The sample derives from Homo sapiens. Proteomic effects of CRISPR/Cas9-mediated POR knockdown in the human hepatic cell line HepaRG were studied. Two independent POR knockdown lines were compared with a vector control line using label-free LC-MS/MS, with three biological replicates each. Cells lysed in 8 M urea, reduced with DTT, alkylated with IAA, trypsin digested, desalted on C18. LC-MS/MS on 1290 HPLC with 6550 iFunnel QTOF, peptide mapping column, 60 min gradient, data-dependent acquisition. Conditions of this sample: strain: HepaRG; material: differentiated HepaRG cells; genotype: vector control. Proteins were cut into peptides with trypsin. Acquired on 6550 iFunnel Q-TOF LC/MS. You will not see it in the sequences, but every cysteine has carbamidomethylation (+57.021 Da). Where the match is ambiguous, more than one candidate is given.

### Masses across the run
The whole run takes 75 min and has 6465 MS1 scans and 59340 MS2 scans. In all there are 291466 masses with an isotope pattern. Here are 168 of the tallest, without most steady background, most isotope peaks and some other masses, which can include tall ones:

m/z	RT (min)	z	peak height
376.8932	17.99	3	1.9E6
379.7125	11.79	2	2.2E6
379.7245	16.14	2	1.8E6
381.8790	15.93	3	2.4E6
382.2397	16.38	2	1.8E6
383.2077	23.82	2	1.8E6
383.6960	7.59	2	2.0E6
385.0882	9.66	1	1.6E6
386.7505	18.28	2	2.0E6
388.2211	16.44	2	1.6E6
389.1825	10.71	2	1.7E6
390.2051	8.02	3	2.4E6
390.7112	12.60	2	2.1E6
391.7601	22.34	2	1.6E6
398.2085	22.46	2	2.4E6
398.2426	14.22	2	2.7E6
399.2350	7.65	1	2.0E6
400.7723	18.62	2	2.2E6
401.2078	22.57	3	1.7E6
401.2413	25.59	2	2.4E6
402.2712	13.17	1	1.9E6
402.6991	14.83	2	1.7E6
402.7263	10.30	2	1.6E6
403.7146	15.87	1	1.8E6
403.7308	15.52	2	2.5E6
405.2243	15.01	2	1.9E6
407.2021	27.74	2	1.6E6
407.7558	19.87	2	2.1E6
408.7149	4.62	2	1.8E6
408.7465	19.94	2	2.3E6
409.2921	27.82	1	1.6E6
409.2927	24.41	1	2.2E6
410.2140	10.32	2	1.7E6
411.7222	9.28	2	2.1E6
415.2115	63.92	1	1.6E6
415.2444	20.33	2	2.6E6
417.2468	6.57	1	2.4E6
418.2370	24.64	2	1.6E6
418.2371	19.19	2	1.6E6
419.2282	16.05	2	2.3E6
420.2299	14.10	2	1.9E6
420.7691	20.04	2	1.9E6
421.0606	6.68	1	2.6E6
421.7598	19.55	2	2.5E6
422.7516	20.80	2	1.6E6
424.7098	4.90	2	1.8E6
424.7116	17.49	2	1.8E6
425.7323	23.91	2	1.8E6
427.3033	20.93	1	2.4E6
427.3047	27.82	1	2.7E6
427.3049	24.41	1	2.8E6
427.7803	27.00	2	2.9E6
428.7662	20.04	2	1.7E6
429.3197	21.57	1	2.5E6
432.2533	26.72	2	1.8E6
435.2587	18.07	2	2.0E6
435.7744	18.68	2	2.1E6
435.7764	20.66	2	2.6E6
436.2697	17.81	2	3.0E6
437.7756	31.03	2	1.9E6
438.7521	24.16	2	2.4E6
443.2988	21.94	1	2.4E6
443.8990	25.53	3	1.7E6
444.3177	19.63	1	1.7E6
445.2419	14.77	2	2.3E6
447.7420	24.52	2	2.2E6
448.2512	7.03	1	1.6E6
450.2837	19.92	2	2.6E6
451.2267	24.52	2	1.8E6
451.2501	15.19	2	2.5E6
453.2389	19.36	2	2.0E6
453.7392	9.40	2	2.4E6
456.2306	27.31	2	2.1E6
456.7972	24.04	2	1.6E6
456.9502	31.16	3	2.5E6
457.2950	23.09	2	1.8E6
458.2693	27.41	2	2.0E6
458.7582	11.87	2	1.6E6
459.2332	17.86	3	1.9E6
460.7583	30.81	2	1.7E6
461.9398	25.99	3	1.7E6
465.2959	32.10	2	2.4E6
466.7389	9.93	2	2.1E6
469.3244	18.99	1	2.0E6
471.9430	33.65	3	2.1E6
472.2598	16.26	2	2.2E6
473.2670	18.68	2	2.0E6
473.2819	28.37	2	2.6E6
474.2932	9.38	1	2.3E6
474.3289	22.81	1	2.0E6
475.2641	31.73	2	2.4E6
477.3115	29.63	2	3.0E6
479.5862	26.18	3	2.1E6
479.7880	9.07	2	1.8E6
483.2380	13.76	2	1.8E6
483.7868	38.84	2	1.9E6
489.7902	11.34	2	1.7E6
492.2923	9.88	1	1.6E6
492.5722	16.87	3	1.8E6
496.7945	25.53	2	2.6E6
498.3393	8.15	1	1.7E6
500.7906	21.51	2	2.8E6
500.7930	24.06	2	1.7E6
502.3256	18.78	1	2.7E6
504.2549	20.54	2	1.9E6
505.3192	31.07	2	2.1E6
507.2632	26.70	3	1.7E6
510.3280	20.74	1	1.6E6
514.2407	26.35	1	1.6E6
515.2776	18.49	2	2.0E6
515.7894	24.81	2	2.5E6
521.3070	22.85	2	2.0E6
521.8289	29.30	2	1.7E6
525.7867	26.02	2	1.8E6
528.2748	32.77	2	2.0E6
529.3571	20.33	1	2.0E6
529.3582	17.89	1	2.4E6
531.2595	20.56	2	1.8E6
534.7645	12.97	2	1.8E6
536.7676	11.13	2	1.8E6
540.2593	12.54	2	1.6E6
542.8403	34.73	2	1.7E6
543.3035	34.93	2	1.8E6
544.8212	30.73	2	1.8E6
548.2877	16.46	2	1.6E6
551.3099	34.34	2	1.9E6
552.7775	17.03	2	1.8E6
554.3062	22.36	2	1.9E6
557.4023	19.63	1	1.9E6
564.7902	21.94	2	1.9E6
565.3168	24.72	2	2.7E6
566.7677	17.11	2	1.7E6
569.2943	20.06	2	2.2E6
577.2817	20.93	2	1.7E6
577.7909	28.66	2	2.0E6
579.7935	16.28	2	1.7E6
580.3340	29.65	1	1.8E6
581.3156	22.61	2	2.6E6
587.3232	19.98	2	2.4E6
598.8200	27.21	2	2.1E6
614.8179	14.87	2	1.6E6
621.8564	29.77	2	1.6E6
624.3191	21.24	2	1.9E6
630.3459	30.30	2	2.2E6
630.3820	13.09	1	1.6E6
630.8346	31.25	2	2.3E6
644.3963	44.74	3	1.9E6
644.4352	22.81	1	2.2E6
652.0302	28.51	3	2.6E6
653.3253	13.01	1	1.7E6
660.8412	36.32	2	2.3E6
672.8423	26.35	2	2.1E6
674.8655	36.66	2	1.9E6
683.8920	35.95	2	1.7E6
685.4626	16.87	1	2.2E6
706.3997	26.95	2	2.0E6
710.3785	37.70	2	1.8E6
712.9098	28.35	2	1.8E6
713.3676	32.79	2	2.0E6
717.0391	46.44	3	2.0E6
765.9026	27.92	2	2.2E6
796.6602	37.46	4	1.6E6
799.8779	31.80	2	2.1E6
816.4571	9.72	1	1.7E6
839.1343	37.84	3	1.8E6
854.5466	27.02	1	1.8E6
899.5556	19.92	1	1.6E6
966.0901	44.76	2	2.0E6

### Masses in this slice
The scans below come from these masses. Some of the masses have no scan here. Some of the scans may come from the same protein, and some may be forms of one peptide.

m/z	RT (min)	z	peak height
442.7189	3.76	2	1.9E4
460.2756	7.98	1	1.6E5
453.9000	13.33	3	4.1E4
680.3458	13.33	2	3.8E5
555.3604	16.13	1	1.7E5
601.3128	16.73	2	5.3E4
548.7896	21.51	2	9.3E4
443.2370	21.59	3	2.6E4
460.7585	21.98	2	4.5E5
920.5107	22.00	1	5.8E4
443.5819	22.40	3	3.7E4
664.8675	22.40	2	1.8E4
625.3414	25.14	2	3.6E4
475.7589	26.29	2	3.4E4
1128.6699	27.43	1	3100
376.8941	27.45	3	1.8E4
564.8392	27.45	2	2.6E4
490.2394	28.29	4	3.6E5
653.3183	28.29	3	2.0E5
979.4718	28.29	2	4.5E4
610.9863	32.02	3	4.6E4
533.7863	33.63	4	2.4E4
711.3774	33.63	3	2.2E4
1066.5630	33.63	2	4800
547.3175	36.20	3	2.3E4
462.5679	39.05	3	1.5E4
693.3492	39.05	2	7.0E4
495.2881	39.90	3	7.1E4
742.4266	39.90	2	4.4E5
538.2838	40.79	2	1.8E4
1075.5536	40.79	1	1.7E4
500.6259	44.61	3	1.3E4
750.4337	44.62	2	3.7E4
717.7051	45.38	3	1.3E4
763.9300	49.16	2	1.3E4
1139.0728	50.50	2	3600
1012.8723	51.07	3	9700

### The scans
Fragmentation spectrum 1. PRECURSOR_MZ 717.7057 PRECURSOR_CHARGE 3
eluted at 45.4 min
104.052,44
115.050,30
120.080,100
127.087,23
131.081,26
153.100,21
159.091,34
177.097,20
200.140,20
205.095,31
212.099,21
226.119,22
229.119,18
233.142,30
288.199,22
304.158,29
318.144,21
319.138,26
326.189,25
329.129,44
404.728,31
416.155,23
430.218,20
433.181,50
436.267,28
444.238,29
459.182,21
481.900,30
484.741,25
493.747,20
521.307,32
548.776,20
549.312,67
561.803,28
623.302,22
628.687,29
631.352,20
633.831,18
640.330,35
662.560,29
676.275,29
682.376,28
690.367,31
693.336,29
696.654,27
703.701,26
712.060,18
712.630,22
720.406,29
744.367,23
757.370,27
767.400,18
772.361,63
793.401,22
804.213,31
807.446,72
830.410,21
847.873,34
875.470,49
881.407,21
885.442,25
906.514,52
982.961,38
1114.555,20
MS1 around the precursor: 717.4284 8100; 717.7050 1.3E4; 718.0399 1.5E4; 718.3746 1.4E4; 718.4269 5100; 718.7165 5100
Peptide call: no peptide assigned

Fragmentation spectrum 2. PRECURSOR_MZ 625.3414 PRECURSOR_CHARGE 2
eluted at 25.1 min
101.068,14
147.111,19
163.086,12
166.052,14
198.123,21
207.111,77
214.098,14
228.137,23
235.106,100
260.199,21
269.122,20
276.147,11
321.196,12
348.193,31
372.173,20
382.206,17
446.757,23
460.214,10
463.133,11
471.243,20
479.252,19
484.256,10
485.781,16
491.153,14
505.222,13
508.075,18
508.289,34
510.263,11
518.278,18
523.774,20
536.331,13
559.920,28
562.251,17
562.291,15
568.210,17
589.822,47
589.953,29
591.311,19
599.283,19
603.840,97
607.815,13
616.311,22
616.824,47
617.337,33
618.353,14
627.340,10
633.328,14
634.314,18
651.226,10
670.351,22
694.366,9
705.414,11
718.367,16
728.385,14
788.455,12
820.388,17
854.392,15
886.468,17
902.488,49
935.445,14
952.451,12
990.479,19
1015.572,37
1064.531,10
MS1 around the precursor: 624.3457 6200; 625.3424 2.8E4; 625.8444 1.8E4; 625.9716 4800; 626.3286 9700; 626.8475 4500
Peptide call: AYINK[Carbamyl]VEELK
How sure: highly likely, 90%
From: Acyl-CoA-binding protein (DBI, P07108)
Peak labels:
147.111,y1
260.199,y2
518.278,y4
617.337,y5
788.455,y6
902.488,y7
1015.572,y8
508.289,y8^2+
589.822,y9^2+
235.106,b2
348.193,b3
633.328,b5
990.479,b8
616.311,b5-NH3
207.111,a2
616.824,p-NH3^2+
372.173,internal EEL
471.243,internal VEEL
562.291,internal YINK[Carbamyl]

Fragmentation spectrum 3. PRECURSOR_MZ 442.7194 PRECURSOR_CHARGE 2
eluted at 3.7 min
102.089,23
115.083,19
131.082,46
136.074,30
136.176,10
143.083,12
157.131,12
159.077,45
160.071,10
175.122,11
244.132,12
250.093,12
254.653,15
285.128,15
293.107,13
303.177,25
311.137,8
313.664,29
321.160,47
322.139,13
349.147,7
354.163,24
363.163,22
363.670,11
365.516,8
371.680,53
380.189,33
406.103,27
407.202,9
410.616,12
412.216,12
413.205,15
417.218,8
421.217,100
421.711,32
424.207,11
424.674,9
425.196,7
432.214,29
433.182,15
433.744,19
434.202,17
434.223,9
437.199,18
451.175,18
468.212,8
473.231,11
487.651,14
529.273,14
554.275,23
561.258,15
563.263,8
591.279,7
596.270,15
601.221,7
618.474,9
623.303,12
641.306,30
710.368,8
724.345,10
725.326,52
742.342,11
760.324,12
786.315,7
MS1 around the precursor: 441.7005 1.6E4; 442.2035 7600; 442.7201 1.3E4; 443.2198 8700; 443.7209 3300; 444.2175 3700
Peptide call: [Carbamyl]-VTSHQNR
How sure: more likely than not, 70%
From: Ubiquitin-like modifier-activating enzyme 1 (UBA1, P22314), if the peptide is right
Peak labels:
175.122,y1
417.218,y3
554.275,y4
641.306,y5
321.160,y5^2+
742.342,y6
371.680,y6^2+
143.083,b1
244.132,b2
468.212,b4
596.270,b5
623.303,y5-H2O
724.345,y6-H2O
725.326,y6-NH3
363.163,y6-NH3^2+
434.202,p-NH3^2+

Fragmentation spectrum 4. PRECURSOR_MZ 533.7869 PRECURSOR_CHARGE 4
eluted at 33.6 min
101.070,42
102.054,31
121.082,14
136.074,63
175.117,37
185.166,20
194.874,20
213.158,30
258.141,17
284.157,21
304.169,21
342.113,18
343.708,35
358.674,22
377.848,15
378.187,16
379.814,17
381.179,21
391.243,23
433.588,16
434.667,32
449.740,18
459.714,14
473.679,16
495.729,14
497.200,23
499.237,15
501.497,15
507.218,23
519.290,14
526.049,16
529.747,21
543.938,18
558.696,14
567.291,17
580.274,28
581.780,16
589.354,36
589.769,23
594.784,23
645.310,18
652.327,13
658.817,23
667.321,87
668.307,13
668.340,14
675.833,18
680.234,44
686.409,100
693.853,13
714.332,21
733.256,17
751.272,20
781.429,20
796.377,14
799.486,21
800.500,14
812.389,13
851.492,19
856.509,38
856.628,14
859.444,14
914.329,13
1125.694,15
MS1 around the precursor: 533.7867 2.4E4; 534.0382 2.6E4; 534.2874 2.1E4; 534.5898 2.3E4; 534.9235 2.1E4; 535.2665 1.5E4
Peptide call: HKGGPMFYASTVGLPTVLEK
How sure: highly likely, 90%
From: Peroxisomal bifunctional enzyme (EHHADH, Q08426)
Peak labels:
589.354,y5
686.409,y6
343.708,y6^2+
799.486,y7
856.509,y8
378.187,b7^2+
459.714,b8^2+
667.321,b13^2+
258.141,y2-H2O
391.243,y7-H2O^2+
529.747,b10-H2O^2+
580.274,b11-H2O^2+
658.817,b13-NH3^2+
102.054,E immonium
136.074,Y immonium

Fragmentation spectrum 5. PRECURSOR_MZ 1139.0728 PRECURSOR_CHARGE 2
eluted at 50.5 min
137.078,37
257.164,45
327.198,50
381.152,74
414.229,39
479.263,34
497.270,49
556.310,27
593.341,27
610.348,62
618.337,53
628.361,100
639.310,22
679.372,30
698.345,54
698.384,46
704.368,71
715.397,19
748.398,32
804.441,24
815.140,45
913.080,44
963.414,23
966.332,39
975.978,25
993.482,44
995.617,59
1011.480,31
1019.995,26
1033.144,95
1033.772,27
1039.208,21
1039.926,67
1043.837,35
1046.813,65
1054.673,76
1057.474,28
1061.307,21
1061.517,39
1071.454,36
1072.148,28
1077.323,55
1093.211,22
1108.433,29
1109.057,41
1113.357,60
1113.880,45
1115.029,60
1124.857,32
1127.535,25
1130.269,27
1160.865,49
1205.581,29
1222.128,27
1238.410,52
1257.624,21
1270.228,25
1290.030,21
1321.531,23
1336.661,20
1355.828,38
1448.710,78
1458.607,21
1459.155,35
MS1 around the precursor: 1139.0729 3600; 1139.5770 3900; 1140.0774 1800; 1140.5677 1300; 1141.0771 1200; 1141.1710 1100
Peptide call: [Carbamyl]-IVASTLSNPELFEEWTGNVK
How sure: about even, 40%
From: Aspartate aminotransferase, cytoplasmic (GOT1, P17174), if the peptide is right
Peak labels:
704.368,y6
1448.710,y12
975.978,y17^2+
1011.480,y18^2+
327.198,b3
414.229,b4
628.361,b6
715.397,b7
1205.581,y10-NH3
497.270,b5-H2O
610.348,b6-H2O

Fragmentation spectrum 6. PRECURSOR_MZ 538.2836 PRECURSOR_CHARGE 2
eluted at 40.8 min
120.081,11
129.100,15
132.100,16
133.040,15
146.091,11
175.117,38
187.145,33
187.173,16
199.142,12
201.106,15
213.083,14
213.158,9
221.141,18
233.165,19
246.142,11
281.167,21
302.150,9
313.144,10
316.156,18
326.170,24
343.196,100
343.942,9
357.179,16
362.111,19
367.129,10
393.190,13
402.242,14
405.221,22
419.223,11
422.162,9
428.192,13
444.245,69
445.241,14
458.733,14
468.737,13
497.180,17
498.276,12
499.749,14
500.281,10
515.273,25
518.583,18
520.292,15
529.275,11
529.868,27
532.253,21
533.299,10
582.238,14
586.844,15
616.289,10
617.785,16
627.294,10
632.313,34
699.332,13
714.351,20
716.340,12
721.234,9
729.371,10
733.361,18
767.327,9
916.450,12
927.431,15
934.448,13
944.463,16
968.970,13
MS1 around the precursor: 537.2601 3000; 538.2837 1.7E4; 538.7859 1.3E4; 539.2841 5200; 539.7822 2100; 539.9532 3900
Peptide call: FLNWATPNL
How sure: almost certain, 99%
From: Mitochondrial carnitine/acylcarnitine carrier protein (SLC25A20, O43772)
Peak labels:
132.100,y1
246.142,y2
343.196,y3
444.245,y4
515.273,y5
632.313,b5
733.361,b6
944.463,b8
326.170,y3-NH3
716.340,b6-NH3
927.431,b8-NH3
233.165,a2
529.275,p-H2O^2+
120.081,F immonium

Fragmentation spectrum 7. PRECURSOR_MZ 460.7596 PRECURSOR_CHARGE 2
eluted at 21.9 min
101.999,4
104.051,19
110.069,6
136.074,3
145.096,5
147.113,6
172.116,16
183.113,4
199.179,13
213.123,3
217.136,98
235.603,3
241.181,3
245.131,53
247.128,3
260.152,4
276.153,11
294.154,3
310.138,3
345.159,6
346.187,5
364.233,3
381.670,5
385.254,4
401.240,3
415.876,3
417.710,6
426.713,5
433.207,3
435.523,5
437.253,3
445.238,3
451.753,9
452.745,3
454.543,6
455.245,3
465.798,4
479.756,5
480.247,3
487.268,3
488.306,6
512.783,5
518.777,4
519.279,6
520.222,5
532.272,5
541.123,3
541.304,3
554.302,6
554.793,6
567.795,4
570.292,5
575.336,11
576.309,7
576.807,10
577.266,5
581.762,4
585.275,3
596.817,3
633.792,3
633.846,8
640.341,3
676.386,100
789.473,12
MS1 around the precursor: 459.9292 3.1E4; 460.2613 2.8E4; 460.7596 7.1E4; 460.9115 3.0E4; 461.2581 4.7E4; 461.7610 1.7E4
Peptide call: MITSVLEK
How sure: almost certain, 99%
From: Peroxisomal bifunctional enzyme (EHHADH, Q08426)
Peak labels:
147.113,y1
276.153,y2
488.306,y4
575.336,y5
676.386,y6
789.473,y7
245.131,b2
433.207,b4
532.272,b5
217.136,a2
451.753,p-H2O^2+
401.240,internal ITSV
104.051,M immonium

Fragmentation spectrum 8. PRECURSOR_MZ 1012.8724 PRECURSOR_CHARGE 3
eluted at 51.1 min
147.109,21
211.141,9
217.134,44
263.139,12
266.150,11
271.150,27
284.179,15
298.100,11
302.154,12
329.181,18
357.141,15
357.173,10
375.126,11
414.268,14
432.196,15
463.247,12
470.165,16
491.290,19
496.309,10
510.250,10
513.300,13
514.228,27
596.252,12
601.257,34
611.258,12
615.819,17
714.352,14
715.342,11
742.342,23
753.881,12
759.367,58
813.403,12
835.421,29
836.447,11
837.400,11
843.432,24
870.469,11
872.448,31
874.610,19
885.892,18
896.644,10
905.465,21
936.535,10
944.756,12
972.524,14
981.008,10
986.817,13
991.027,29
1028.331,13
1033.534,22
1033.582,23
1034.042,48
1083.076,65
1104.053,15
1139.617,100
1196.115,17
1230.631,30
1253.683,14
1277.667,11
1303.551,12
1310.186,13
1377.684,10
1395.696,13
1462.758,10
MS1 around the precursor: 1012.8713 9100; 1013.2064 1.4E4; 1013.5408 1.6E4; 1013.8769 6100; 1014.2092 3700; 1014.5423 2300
Peptide call: IMDATNILVSPLVYLYPDIPKEEAFGK
How sure: highly likely, 90%
From: Signal transducer and activator of transcription 3 (STAT3, P40763)
Peak labels:
905.465,y8
1230.631,y11
615.819,y11^2+
835.421,y14^2+
1033.534,y18^2+
1083.076,y19^2+
1139.617,y20^2+
759.367,b7
872.448,b8
981.008,y17-H2O^2+
514.228,b5-H2O
742.342,b7-NH3
217.134,a2
329.181,internal TNI
1034.042,y18^2+ isotope

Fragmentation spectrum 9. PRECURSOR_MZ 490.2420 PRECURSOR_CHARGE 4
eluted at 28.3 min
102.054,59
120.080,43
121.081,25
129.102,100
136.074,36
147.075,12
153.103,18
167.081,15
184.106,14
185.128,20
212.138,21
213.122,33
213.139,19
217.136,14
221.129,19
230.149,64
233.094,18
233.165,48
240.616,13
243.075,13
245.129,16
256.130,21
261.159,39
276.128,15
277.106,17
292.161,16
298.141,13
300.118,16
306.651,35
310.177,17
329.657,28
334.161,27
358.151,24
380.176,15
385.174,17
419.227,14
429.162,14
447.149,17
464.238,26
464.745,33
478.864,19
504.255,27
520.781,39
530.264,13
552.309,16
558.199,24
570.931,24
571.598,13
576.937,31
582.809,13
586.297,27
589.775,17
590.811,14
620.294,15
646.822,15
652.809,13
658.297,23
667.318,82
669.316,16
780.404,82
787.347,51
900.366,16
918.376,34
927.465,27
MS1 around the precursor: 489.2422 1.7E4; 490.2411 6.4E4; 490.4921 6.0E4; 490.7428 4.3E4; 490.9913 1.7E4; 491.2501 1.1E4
Peptide call: TKPSDEEMLFIYGHYK
How sure: almost certain, 99%
From: Acyl-CoA-binding protein (DBI, P07108)
Peak labels:
310.177,y2
504.255,y4
667.318,y5
334.161,y5^2+
780.404,y6
927.465,y7
464.238,y7^2+
520.781,y8^2+
586.297,y9^2+
576.937,y14^3+
230.149,b2
658.297,b6
329.657,b6^2+
787.347,b7
918.376,b8
589.775,b10^2+
129.102,y1-H2O
212.138,b2-H2O
213.122,b2-NH3
256.130,b5-H2O^2+
385.174,b7-H2O^2+
900.366,b8-H2O
217.136,internal ML-CO
233.165,internal LF-CO
245.129,internal ML
261.159,internal LF
300.118,internal PSD
358.151,internal YGH
429.162,internal PSDE
558.199,internal PSDEE
102.054,E immonium
120.080,F immonium
136.074,Y immonium

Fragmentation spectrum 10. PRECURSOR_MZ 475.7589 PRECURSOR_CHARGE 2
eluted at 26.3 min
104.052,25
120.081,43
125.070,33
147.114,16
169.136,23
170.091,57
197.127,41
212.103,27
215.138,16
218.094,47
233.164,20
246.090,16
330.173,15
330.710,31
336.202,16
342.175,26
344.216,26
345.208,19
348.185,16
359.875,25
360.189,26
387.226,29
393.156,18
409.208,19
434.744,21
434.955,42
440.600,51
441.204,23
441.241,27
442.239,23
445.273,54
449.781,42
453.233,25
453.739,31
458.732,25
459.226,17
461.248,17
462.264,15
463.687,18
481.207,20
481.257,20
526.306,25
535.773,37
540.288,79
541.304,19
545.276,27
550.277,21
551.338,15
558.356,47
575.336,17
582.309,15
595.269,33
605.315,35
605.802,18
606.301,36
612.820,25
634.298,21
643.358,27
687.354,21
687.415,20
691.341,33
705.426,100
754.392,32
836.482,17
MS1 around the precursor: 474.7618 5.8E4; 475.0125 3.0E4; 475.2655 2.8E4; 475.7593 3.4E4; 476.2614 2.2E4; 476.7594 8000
Peptide call: NMFLQAVK
How sure: almost certain, 99%
From: Protein diaphanous homolog 1 (DIAPH1, O60610)
Peak labels:
147.114,y1
445.273,y4
558.356,y5
705.426,y6
246.090,b2
393.156,b3
634.298,b5
218.094,a2
606.301,a5
104.052,M immonium
120.081,F immonium

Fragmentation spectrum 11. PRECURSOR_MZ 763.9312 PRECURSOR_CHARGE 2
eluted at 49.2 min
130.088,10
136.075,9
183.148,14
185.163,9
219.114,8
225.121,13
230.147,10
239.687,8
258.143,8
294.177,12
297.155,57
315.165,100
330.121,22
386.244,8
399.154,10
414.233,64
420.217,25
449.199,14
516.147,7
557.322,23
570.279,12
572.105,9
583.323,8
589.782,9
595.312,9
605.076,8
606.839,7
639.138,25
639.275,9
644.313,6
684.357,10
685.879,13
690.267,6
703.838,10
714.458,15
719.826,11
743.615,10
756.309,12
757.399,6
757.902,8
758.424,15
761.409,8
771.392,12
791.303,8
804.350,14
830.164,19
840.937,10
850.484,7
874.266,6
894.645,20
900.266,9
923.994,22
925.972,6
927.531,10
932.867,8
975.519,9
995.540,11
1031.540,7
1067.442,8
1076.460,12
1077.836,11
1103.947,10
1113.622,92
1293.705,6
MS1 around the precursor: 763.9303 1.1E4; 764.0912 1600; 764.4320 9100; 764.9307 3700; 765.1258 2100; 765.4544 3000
Peptide call: [Carbamyl]-LTGVPAALDLITSGR
How sure: about even, 40%
From: Peroxisomal bifunctional enzyme (EHHADH, Q08426), if the peptide is right
Peak labels:
420.217,y4
761.409,y7
1113.622,y11
685.879,y14^2+
258.143,b2
315.165,b3
414.233,b4
927.531,y9-H2O
297.155,b3-H2O
230.147,a2

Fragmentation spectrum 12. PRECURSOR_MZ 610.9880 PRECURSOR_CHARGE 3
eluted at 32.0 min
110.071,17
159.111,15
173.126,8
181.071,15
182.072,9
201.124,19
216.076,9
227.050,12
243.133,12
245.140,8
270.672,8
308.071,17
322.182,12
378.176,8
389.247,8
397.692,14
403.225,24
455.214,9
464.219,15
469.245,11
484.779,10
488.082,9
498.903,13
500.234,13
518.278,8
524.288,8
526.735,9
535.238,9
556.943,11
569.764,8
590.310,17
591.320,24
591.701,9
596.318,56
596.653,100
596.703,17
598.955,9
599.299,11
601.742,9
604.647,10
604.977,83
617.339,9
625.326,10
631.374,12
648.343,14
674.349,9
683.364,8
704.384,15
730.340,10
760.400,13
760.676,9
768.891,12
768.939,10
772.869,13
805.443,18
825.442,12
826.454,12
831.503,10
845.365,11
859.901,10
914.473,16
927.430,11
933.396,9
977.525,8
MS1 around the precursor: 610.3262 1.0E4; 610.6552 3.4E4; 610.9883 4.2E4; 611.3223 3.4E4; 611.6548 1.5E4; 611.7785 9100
Peptide call: AFHGLAGGTDVPFSEVVK
How sure: about even, 60%
From: Xylulose kinase (XYLB, O75191), if the peptide is right
Peak labels:
173.126,y3^2+
805.443,y7
403.225,y7^2+
927.430,b10
464.219,b10^2+
455.214,b10-H2O^2+
604.977,p-H2O^3+
110.071,H immonium

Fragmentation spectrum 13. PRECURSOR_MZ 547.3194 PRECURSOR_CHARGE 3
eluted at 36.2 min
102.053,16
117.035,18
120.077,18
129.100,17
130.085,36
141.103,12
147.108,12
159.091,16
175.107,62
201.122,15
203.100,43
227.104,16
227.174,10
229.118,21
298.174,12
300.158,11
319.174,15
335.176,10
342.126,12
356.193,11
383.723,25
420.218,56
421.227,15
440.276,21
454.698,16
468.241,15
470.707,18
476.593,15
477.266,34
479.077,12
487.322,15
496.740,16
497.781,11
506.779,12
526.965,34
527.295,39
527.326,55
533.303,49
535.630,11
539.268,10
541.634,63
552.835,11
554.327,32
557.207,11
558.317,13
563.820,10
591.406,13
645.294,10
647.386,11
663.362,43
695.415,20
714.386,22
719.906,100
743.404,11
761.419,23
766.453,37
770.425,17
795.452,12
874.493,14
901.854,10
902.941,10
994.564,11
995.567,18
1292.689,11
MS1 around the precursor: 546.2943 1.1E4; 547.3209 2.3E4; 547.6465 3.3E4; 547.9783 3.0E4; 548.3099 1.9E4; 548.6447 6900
Peptide call: RLTGVPAALDLITSGR
How sure: almost certain, 99%
From: Peroxisomal bifunctional enzyme (EHHADH, Q08426)
Peak labels:
319.174,y3
420.218,y4
533.303,y5
761.419,y7
874.493,y8
527.326,b5
695.415,b7
766.453,b8
440.276,b9^2+
994.564,b10
497.781,b10^2+
554.327,b11^2+
743.404,y7-H2O
468.241,internal PAALD

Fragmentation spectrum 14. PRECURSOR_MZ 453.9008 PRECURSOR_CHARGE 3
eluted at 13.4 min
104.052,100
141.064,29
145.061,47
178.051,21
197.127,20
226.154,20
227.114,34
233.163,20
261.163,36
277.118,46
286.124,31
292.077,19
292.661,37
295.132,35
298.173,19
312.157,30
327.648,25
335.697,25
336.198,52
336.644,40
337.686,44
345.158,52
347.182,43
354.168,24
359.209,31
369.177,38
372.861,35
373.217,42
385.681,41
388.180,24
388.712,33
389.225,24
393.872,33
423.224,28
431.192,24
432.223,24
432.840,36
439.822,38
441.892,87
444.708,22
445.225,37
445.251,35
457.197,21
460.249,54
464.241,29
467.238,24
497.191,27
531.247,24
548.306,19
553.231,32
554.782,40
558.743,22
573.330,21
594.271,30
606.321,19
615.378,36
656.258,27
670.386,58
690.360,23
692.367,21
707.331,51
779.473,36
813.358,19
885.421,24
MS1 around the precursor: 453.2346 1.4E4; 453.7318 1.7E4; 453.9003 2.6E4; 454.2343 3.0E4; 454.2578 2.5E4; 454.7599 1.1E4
Peptide call: SGAQASSTPLSPTR
How sure: highly likely, 90%
From: Prelamin-A/C (LMNA, P02545)
Peak labels:
373.217,y3
460.249,y4
573.330,y5
670.386,y6
335.697,y6^2+
145.061,b2
464.241,y9-H2O^2+

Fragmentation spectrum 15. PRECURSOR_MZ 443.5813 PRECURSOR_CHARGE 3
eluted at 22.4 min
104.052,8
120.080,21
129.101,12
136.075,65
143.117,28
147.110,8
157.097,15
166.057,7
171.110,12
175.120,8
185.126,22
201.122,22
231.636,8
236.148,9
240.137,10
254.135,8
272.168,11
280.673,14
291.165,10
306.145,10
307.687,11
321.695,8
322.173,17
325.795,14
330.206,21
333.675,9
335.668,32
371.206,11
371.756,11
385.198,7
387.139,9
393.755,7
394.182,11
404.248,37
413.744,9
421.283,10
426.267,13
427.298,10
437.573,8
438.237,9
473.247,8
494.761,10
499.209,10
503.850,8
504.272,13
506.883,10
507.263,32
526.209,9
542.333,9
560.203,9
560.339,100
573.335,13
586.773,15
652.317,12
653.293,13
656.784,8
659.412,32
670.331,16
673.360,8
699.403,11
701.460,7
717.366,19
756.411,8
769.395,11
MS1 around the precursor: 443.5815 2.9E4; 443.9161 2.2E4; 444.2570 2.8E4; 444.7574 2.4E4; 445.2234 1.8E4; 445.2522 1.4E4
Peptide call: QHQLYVGVLGSK
How sure: almost certain, 99%
From: N(G),N(G)-dimethylarginine dimethylaminohydrolase 1 (DDAH1, O94760)
Peak labels:
147.110,y1
291.165,y3
404.248,y4
560.339,y6
280.673,y6^2+
659.412,y7
330.206,y7^2+
394.182,b3
507.263,b4
254.135,b4^2+
670.331,b5
335.668,b5^2+
769.395,b6
385.198,b6^2+
129.101,y1-H2O
542.333,y6-H2O
321.695,y7-NH3^2+
652.317,b5-H2O
653.293,b5-NH3
437.573,p-H2O^3+
157.097,internal VG
136.075,Y immonium

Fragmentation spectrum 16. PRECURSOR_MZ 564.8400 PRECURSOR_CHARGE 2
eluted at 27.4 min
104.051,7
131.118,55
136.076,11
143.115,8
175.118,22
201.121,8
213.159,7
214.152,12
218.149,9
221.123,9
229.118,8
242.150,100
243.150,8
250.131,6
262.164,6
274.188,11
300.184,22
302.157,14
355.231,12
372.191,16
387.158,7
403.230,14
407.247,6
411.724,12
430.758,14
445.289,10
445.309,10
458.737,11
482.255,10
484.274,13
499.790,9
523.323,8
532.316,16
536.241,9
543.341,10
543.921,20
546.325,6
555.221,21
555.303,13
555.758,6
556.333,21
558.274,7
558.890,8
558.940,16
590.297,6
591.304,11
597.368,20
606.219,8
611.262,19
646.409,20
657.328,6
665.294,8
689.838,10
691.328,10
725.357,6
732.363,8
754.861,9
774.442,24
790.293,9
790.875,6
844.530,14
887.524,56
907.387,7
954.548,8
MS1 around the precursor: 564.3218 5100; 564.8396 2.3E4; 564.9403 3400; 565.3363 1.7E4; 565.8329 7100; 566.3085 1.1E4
Peptide call: LQLELSK[Carbamyl]VR
How sure: highly likely, 90%
From: Prelamin-A/C (LMNA, P02545)
Peak labels:
175.118,y1
274.188,y2
445.289,y3
532.316,y4
774.442,y6
887.524,y7
242.150,b2
355.231,b3
484.274,b4
954.548,b8
214.152,a2
243.150,b2 isotope

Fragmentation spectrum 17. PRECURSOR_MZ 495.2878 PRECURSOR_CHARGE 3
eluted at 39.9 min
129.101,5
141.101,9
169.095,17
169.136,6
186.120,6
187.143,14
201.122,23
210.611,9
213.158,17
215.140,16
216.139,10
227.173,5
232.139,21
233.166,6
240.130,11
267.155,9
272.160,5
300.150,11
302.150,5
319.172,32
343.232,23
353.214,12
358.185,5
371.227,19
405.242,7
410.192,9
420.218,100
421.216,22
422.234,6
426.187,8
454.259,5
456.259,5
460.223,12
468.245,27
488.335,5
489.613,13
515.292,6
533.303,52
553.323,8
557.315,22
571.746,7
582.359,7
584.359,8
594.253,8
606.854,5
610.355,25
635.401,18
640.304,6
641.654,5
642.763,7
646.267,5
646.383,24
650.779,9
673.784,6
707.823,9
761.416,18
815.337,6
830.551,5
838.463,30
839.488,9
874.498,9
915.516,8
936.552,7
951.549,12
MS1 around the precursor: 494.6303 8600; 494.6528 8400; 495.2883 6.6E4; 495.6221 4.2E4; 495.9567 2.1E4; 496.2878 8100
Relative to scan 13, the neutral mass is about 156.09 Da lighter. Recurring here: that scan's y3, y4, y5, y7 and y8. Moved by the same mass: that scan's b5 to 371.227 (b4 here), b8 to 610.355 (b7 here), b10 to 838.463 (b9 here).
Peptide call: LTGVPAALDLITSGR
How sure: almost certain, 99%
From: Peroxisomal bifunctional enzyme (EHHADH, Q08426)
Peak labels:
232.139,y2
319.172,y3
420.218,y4
210.611,y4^2+
533.303,y5
267.155,y5^2+
646.383,y6
761.416,y7
874.498,y8
557.315,y11^2+
606.854,y12^2+
215.140,b2
272.160,b3
371.227,b4
610.355,b7
838.463,b9
951.549,b10
515.292,y5-H2O
353.214,b4-H2O
187.143,a2
343.232,a4
582.359,a7
489.613,p-NH3^3+
141.101,internal PA-CO
169.095,internal PA
227.173,internal LI
468.245,internal PAALD

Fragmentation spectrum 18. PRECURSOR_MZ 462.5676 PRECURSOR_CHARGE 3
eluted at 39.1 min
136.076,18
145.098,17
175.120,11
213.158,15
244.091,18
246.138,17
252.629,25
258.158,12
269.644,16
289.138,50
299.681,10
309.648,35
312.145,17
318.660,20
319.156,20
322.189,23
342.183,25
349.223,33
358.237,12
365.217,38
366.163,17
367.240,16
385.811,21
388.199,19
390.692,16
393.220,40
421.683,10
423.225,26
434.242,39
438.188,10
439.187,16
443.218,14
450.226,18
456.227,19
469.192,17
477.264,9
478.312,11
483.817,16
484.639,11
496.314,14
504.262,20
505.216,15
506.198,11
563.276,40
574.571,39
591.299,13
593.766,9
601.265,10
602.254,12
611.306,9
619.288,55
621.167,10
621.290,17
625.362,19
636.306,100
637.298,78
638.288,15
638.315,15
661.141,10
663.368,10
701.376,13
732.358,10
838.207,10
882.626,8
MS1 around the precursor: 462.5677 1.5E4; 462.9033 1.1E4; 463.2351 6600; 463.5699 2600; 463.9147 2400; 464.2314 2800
Peptide call: CLYSLINEAFR
How sure: almost certain, 99%
From: Peroxisomal bifunctional enzyme (EHHADH, Q08426)
Peak labels:
175.120,y1
322.189,y2
393.220,y3
636.306,y5
318.660,y5^2+
637.298,b5
504.262,y4-H2O
252.629,y4-H2O^2+
309.648,y5-H2O^2+
732.358,y6-NH3
423.225,y7-NH3^2+
506.198,b4-H2O
619.288,b5-H2O
136.076,Y immonium

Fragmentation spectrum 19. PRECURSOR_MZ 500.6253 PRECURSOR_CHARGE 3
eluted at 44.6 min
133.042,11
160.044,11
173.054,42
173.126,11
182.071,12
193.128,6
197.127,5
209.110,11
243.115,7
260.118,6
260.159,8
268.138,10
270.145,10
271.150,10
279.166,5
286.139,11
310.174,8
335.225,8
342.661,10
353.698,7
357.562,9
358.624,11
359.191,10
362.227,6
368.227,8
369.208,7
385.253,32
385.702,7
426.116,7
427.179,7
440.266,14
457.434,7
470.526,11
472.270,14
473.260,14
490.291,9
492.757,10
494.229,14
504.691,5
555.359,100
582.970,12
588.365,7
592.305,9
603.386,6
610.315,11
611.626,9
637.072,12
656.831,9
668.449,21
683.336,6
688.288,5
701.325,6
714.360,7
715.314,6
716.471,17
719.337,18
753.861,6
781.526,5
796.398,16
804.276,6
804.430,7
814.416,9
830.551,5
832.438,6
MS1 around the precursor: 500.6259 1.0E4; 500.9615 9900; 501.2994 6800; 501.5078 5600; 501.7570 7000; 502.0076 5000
Peptide call: VSTALSCLLGLPLR
How sure: highly likely, 90%
From: RNA 3'-terminal phosphate cyclase (RTCA, O00442)
Peak labels:
385.253,y3
193.128,y3^2+
555.359,y5
668.449,y6
781.526,y7
359.191,b4
472.270,b5
719.337,b7
368.227,y3-NH3
270.145,b3-H2O
701.325,b7-H2O
814.416,b8-H2O
260.159,a3
133.042,C(cam) immonium

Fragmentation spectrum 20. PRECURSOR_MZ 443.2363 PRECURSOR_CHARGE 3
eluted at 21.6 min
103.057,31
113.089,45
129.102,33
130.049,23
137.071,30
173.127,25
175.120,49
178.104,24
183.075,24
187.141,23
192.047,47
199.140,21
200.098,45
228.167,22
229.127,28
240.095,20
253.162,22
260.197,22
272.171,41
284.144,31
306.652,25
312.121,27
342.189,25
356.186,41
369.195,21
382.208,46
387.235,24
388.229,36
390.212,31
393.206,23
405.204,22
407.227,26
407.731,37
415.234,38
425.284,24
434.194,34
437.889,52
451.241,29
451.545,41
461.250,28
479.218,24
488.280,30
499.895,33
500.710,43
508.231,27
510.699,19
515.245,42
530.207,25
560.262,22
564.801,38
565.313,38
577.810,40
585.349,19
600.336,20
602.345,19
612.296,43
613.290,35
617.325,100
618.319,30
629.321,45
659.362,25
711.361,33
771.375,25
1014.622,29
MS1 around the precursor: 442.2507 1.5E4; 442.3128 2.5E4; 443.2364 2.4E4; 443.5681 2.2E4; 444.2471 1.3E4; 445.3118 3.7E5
Peptide call: VVNSDPVEEAIR
How sure: highly likely, 90%
From: Peroxisomal bifunctional enzyme (EHHADH, Q08426)
Peak labels:
175.120,y1
488.280,y4
617.325,y5
407.227,y7^2+
515.245,b5
612.296,b6
711.361,b7
382.208,b4-H2O

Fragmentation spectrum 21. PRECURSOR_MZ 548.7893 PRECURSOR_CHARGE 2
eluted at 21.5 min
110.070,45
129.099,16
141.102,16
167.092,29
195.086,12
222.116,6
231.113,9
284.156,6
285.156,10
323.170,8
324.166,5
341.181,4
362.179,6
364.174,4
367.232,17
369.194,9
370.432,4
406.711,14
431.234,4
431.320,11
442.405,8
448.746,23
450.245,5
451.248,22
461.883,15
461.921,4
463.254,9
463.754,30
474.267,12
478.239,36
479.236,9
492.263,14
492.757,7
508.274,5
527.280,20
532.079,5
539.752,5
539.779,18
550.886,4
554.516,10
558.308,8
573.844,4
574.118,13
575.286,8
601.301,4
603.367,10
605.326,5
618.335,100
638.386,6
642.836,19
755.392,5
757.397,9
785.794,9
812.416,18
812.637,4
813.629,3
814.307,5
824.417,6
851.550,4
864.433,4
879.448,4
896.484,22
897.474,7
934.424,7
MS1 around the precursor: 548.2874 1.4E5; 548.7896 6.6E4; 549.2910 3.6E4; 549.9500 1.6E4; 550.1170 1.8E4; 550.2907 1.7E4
Peptide call: [Carbamyl]-AGLGHPAAFGR
How sure: more likely than not, 80%
From: N(G),N(G)-dimethylarginine dimethylaminohydrolase 1 (DDAH1, O94760), if the peptide is right
Peak labels:
450.245,y4
618.335,y6
755.392,y7
812.416,y8
406.711,y8^2+
463.254,y9^2+
285.156,b3
479.236,b5
324.166,b7^2+
362.179,y3-NH3
231.113,b5-H2O^2+
539.779,p-H2O^2+
110.070,H immonium

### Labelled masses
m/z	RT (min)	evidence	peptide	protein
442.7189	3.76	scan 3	[Carbamyl]-VTSHQNR (uncertain)	UBA1, if the peptide is right
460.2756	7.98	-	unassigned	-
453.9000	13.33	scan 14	SGAQASSTPLSPTR	LMNA
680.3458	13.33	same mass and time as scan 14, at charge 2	SGAQASSTPLSPTR	LMNA
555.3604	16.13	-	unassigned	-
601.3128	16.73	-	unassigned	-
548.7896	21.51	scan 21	[Carbamyl]-AGLGHPAAFGR (uncertain)	DDAH1, if the peptide is right
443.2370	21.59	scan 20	VVNSDPVEEAIR	EHHADH
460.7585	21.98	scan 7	MITSVLEK	EHHADH
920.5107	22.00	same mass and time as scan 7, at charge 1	MITSVLEK	EHHADH
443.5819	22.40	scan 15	QHQLYVGVLGSK	DDAH1
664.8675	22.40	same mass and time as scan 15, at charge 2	QHQLYVGVLGSK	DDAH1
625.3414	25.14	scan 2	AYINK[Carbamyl]VEELK	DBI
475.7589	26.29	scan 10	NMFLQAVK	DIAPH1
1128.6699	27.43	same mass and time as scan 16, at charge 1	LQLELSK[Carbamyl]VR	LMNA
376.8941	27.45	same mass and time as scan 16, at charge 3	LQLELSK[Carbamyl]VR	LMNA
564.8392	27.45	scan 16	LQLELSK[Carbamyl]VR	LMNA
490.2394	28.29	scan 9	TKPSDEEMLFIYGHYK	DBI
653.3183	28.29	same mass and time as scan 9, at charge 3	TKPSDEEMLFIYGHYK	DBI
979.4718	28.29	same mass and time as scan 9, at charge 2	TKPSDEEMLFIYGHYK	DBI
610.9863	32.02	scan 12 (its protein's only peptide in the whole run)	AFHGLAGGTDVPFSEVVK (uncertain)	XYLB, if the peptide is right (rests on one peptide)
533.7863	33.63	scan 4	HKGGPMFYASTVGLPTVLEK	EHHADH
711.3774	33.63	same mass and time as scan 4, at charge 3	HKGGPMFYASTVGLPTVLEK	EHHADH
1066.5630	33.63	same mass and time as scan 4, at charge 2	HKGGPMFYASTVGLPTVLEK	EHHADH
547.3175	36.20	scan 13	RLTGVPAALDLITSGR	EHHADH
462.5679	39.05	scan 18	CLYSLINEAFR	EHHADH
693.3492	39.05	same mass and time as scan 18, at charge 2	CLYSLINEAFR	EHHADH
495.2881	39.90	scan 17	LTGVPAALDLITSGR	EHHADH
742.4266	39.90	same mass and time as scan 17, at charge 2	LTGVPAALDLITSGR	EHHADH
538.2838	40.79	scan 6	FLNWATPNL	SLC25A20
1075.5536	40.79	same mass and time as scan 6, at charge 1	FLNWATPNL	SLC25A20
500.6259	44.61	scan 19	VSTALSCLLGLPLR	RTCA
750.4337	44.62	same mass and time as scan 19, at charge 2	VSTALSCLLGLPLR	RTCA
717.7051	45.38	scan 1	unassigned	-
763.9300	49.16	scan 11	[Carbamyl]-LTGVPAALDLITSGR (only a guess)	EHHADH, if the peptide is right
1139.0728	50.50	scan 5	[Carbamyl]-IVASTLSNPELFEEWTGNVK (only a guess)	GOT1, if the peptide is right
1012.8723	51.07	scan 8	IMDATNILVSPLVYLYPDIPKEEAFGK	STAT3

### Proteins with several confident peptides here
- Scans 2 and 9: 2 peptides of Acyl-CoA-binding protein (DBI, P07108). These scans cover residues 18-33 and 73-82 of its 87 residues.
- Scans 4, 7, 13, 17, 18 and 20: 6 peptides of Peroxisomal bifunctional enzyme (EHHADH, Q08426). These scans cover residues 141-156, 172-183, 339-346, 623-633 and 659-678 of its 723 residues. Scan 11 may belong here too.
- Scans 14 and 16: 2 peptides of Prelamin-A/C (LMNA, P02545). These scans cover residues 12-25 and 102-110 of its 664 residues.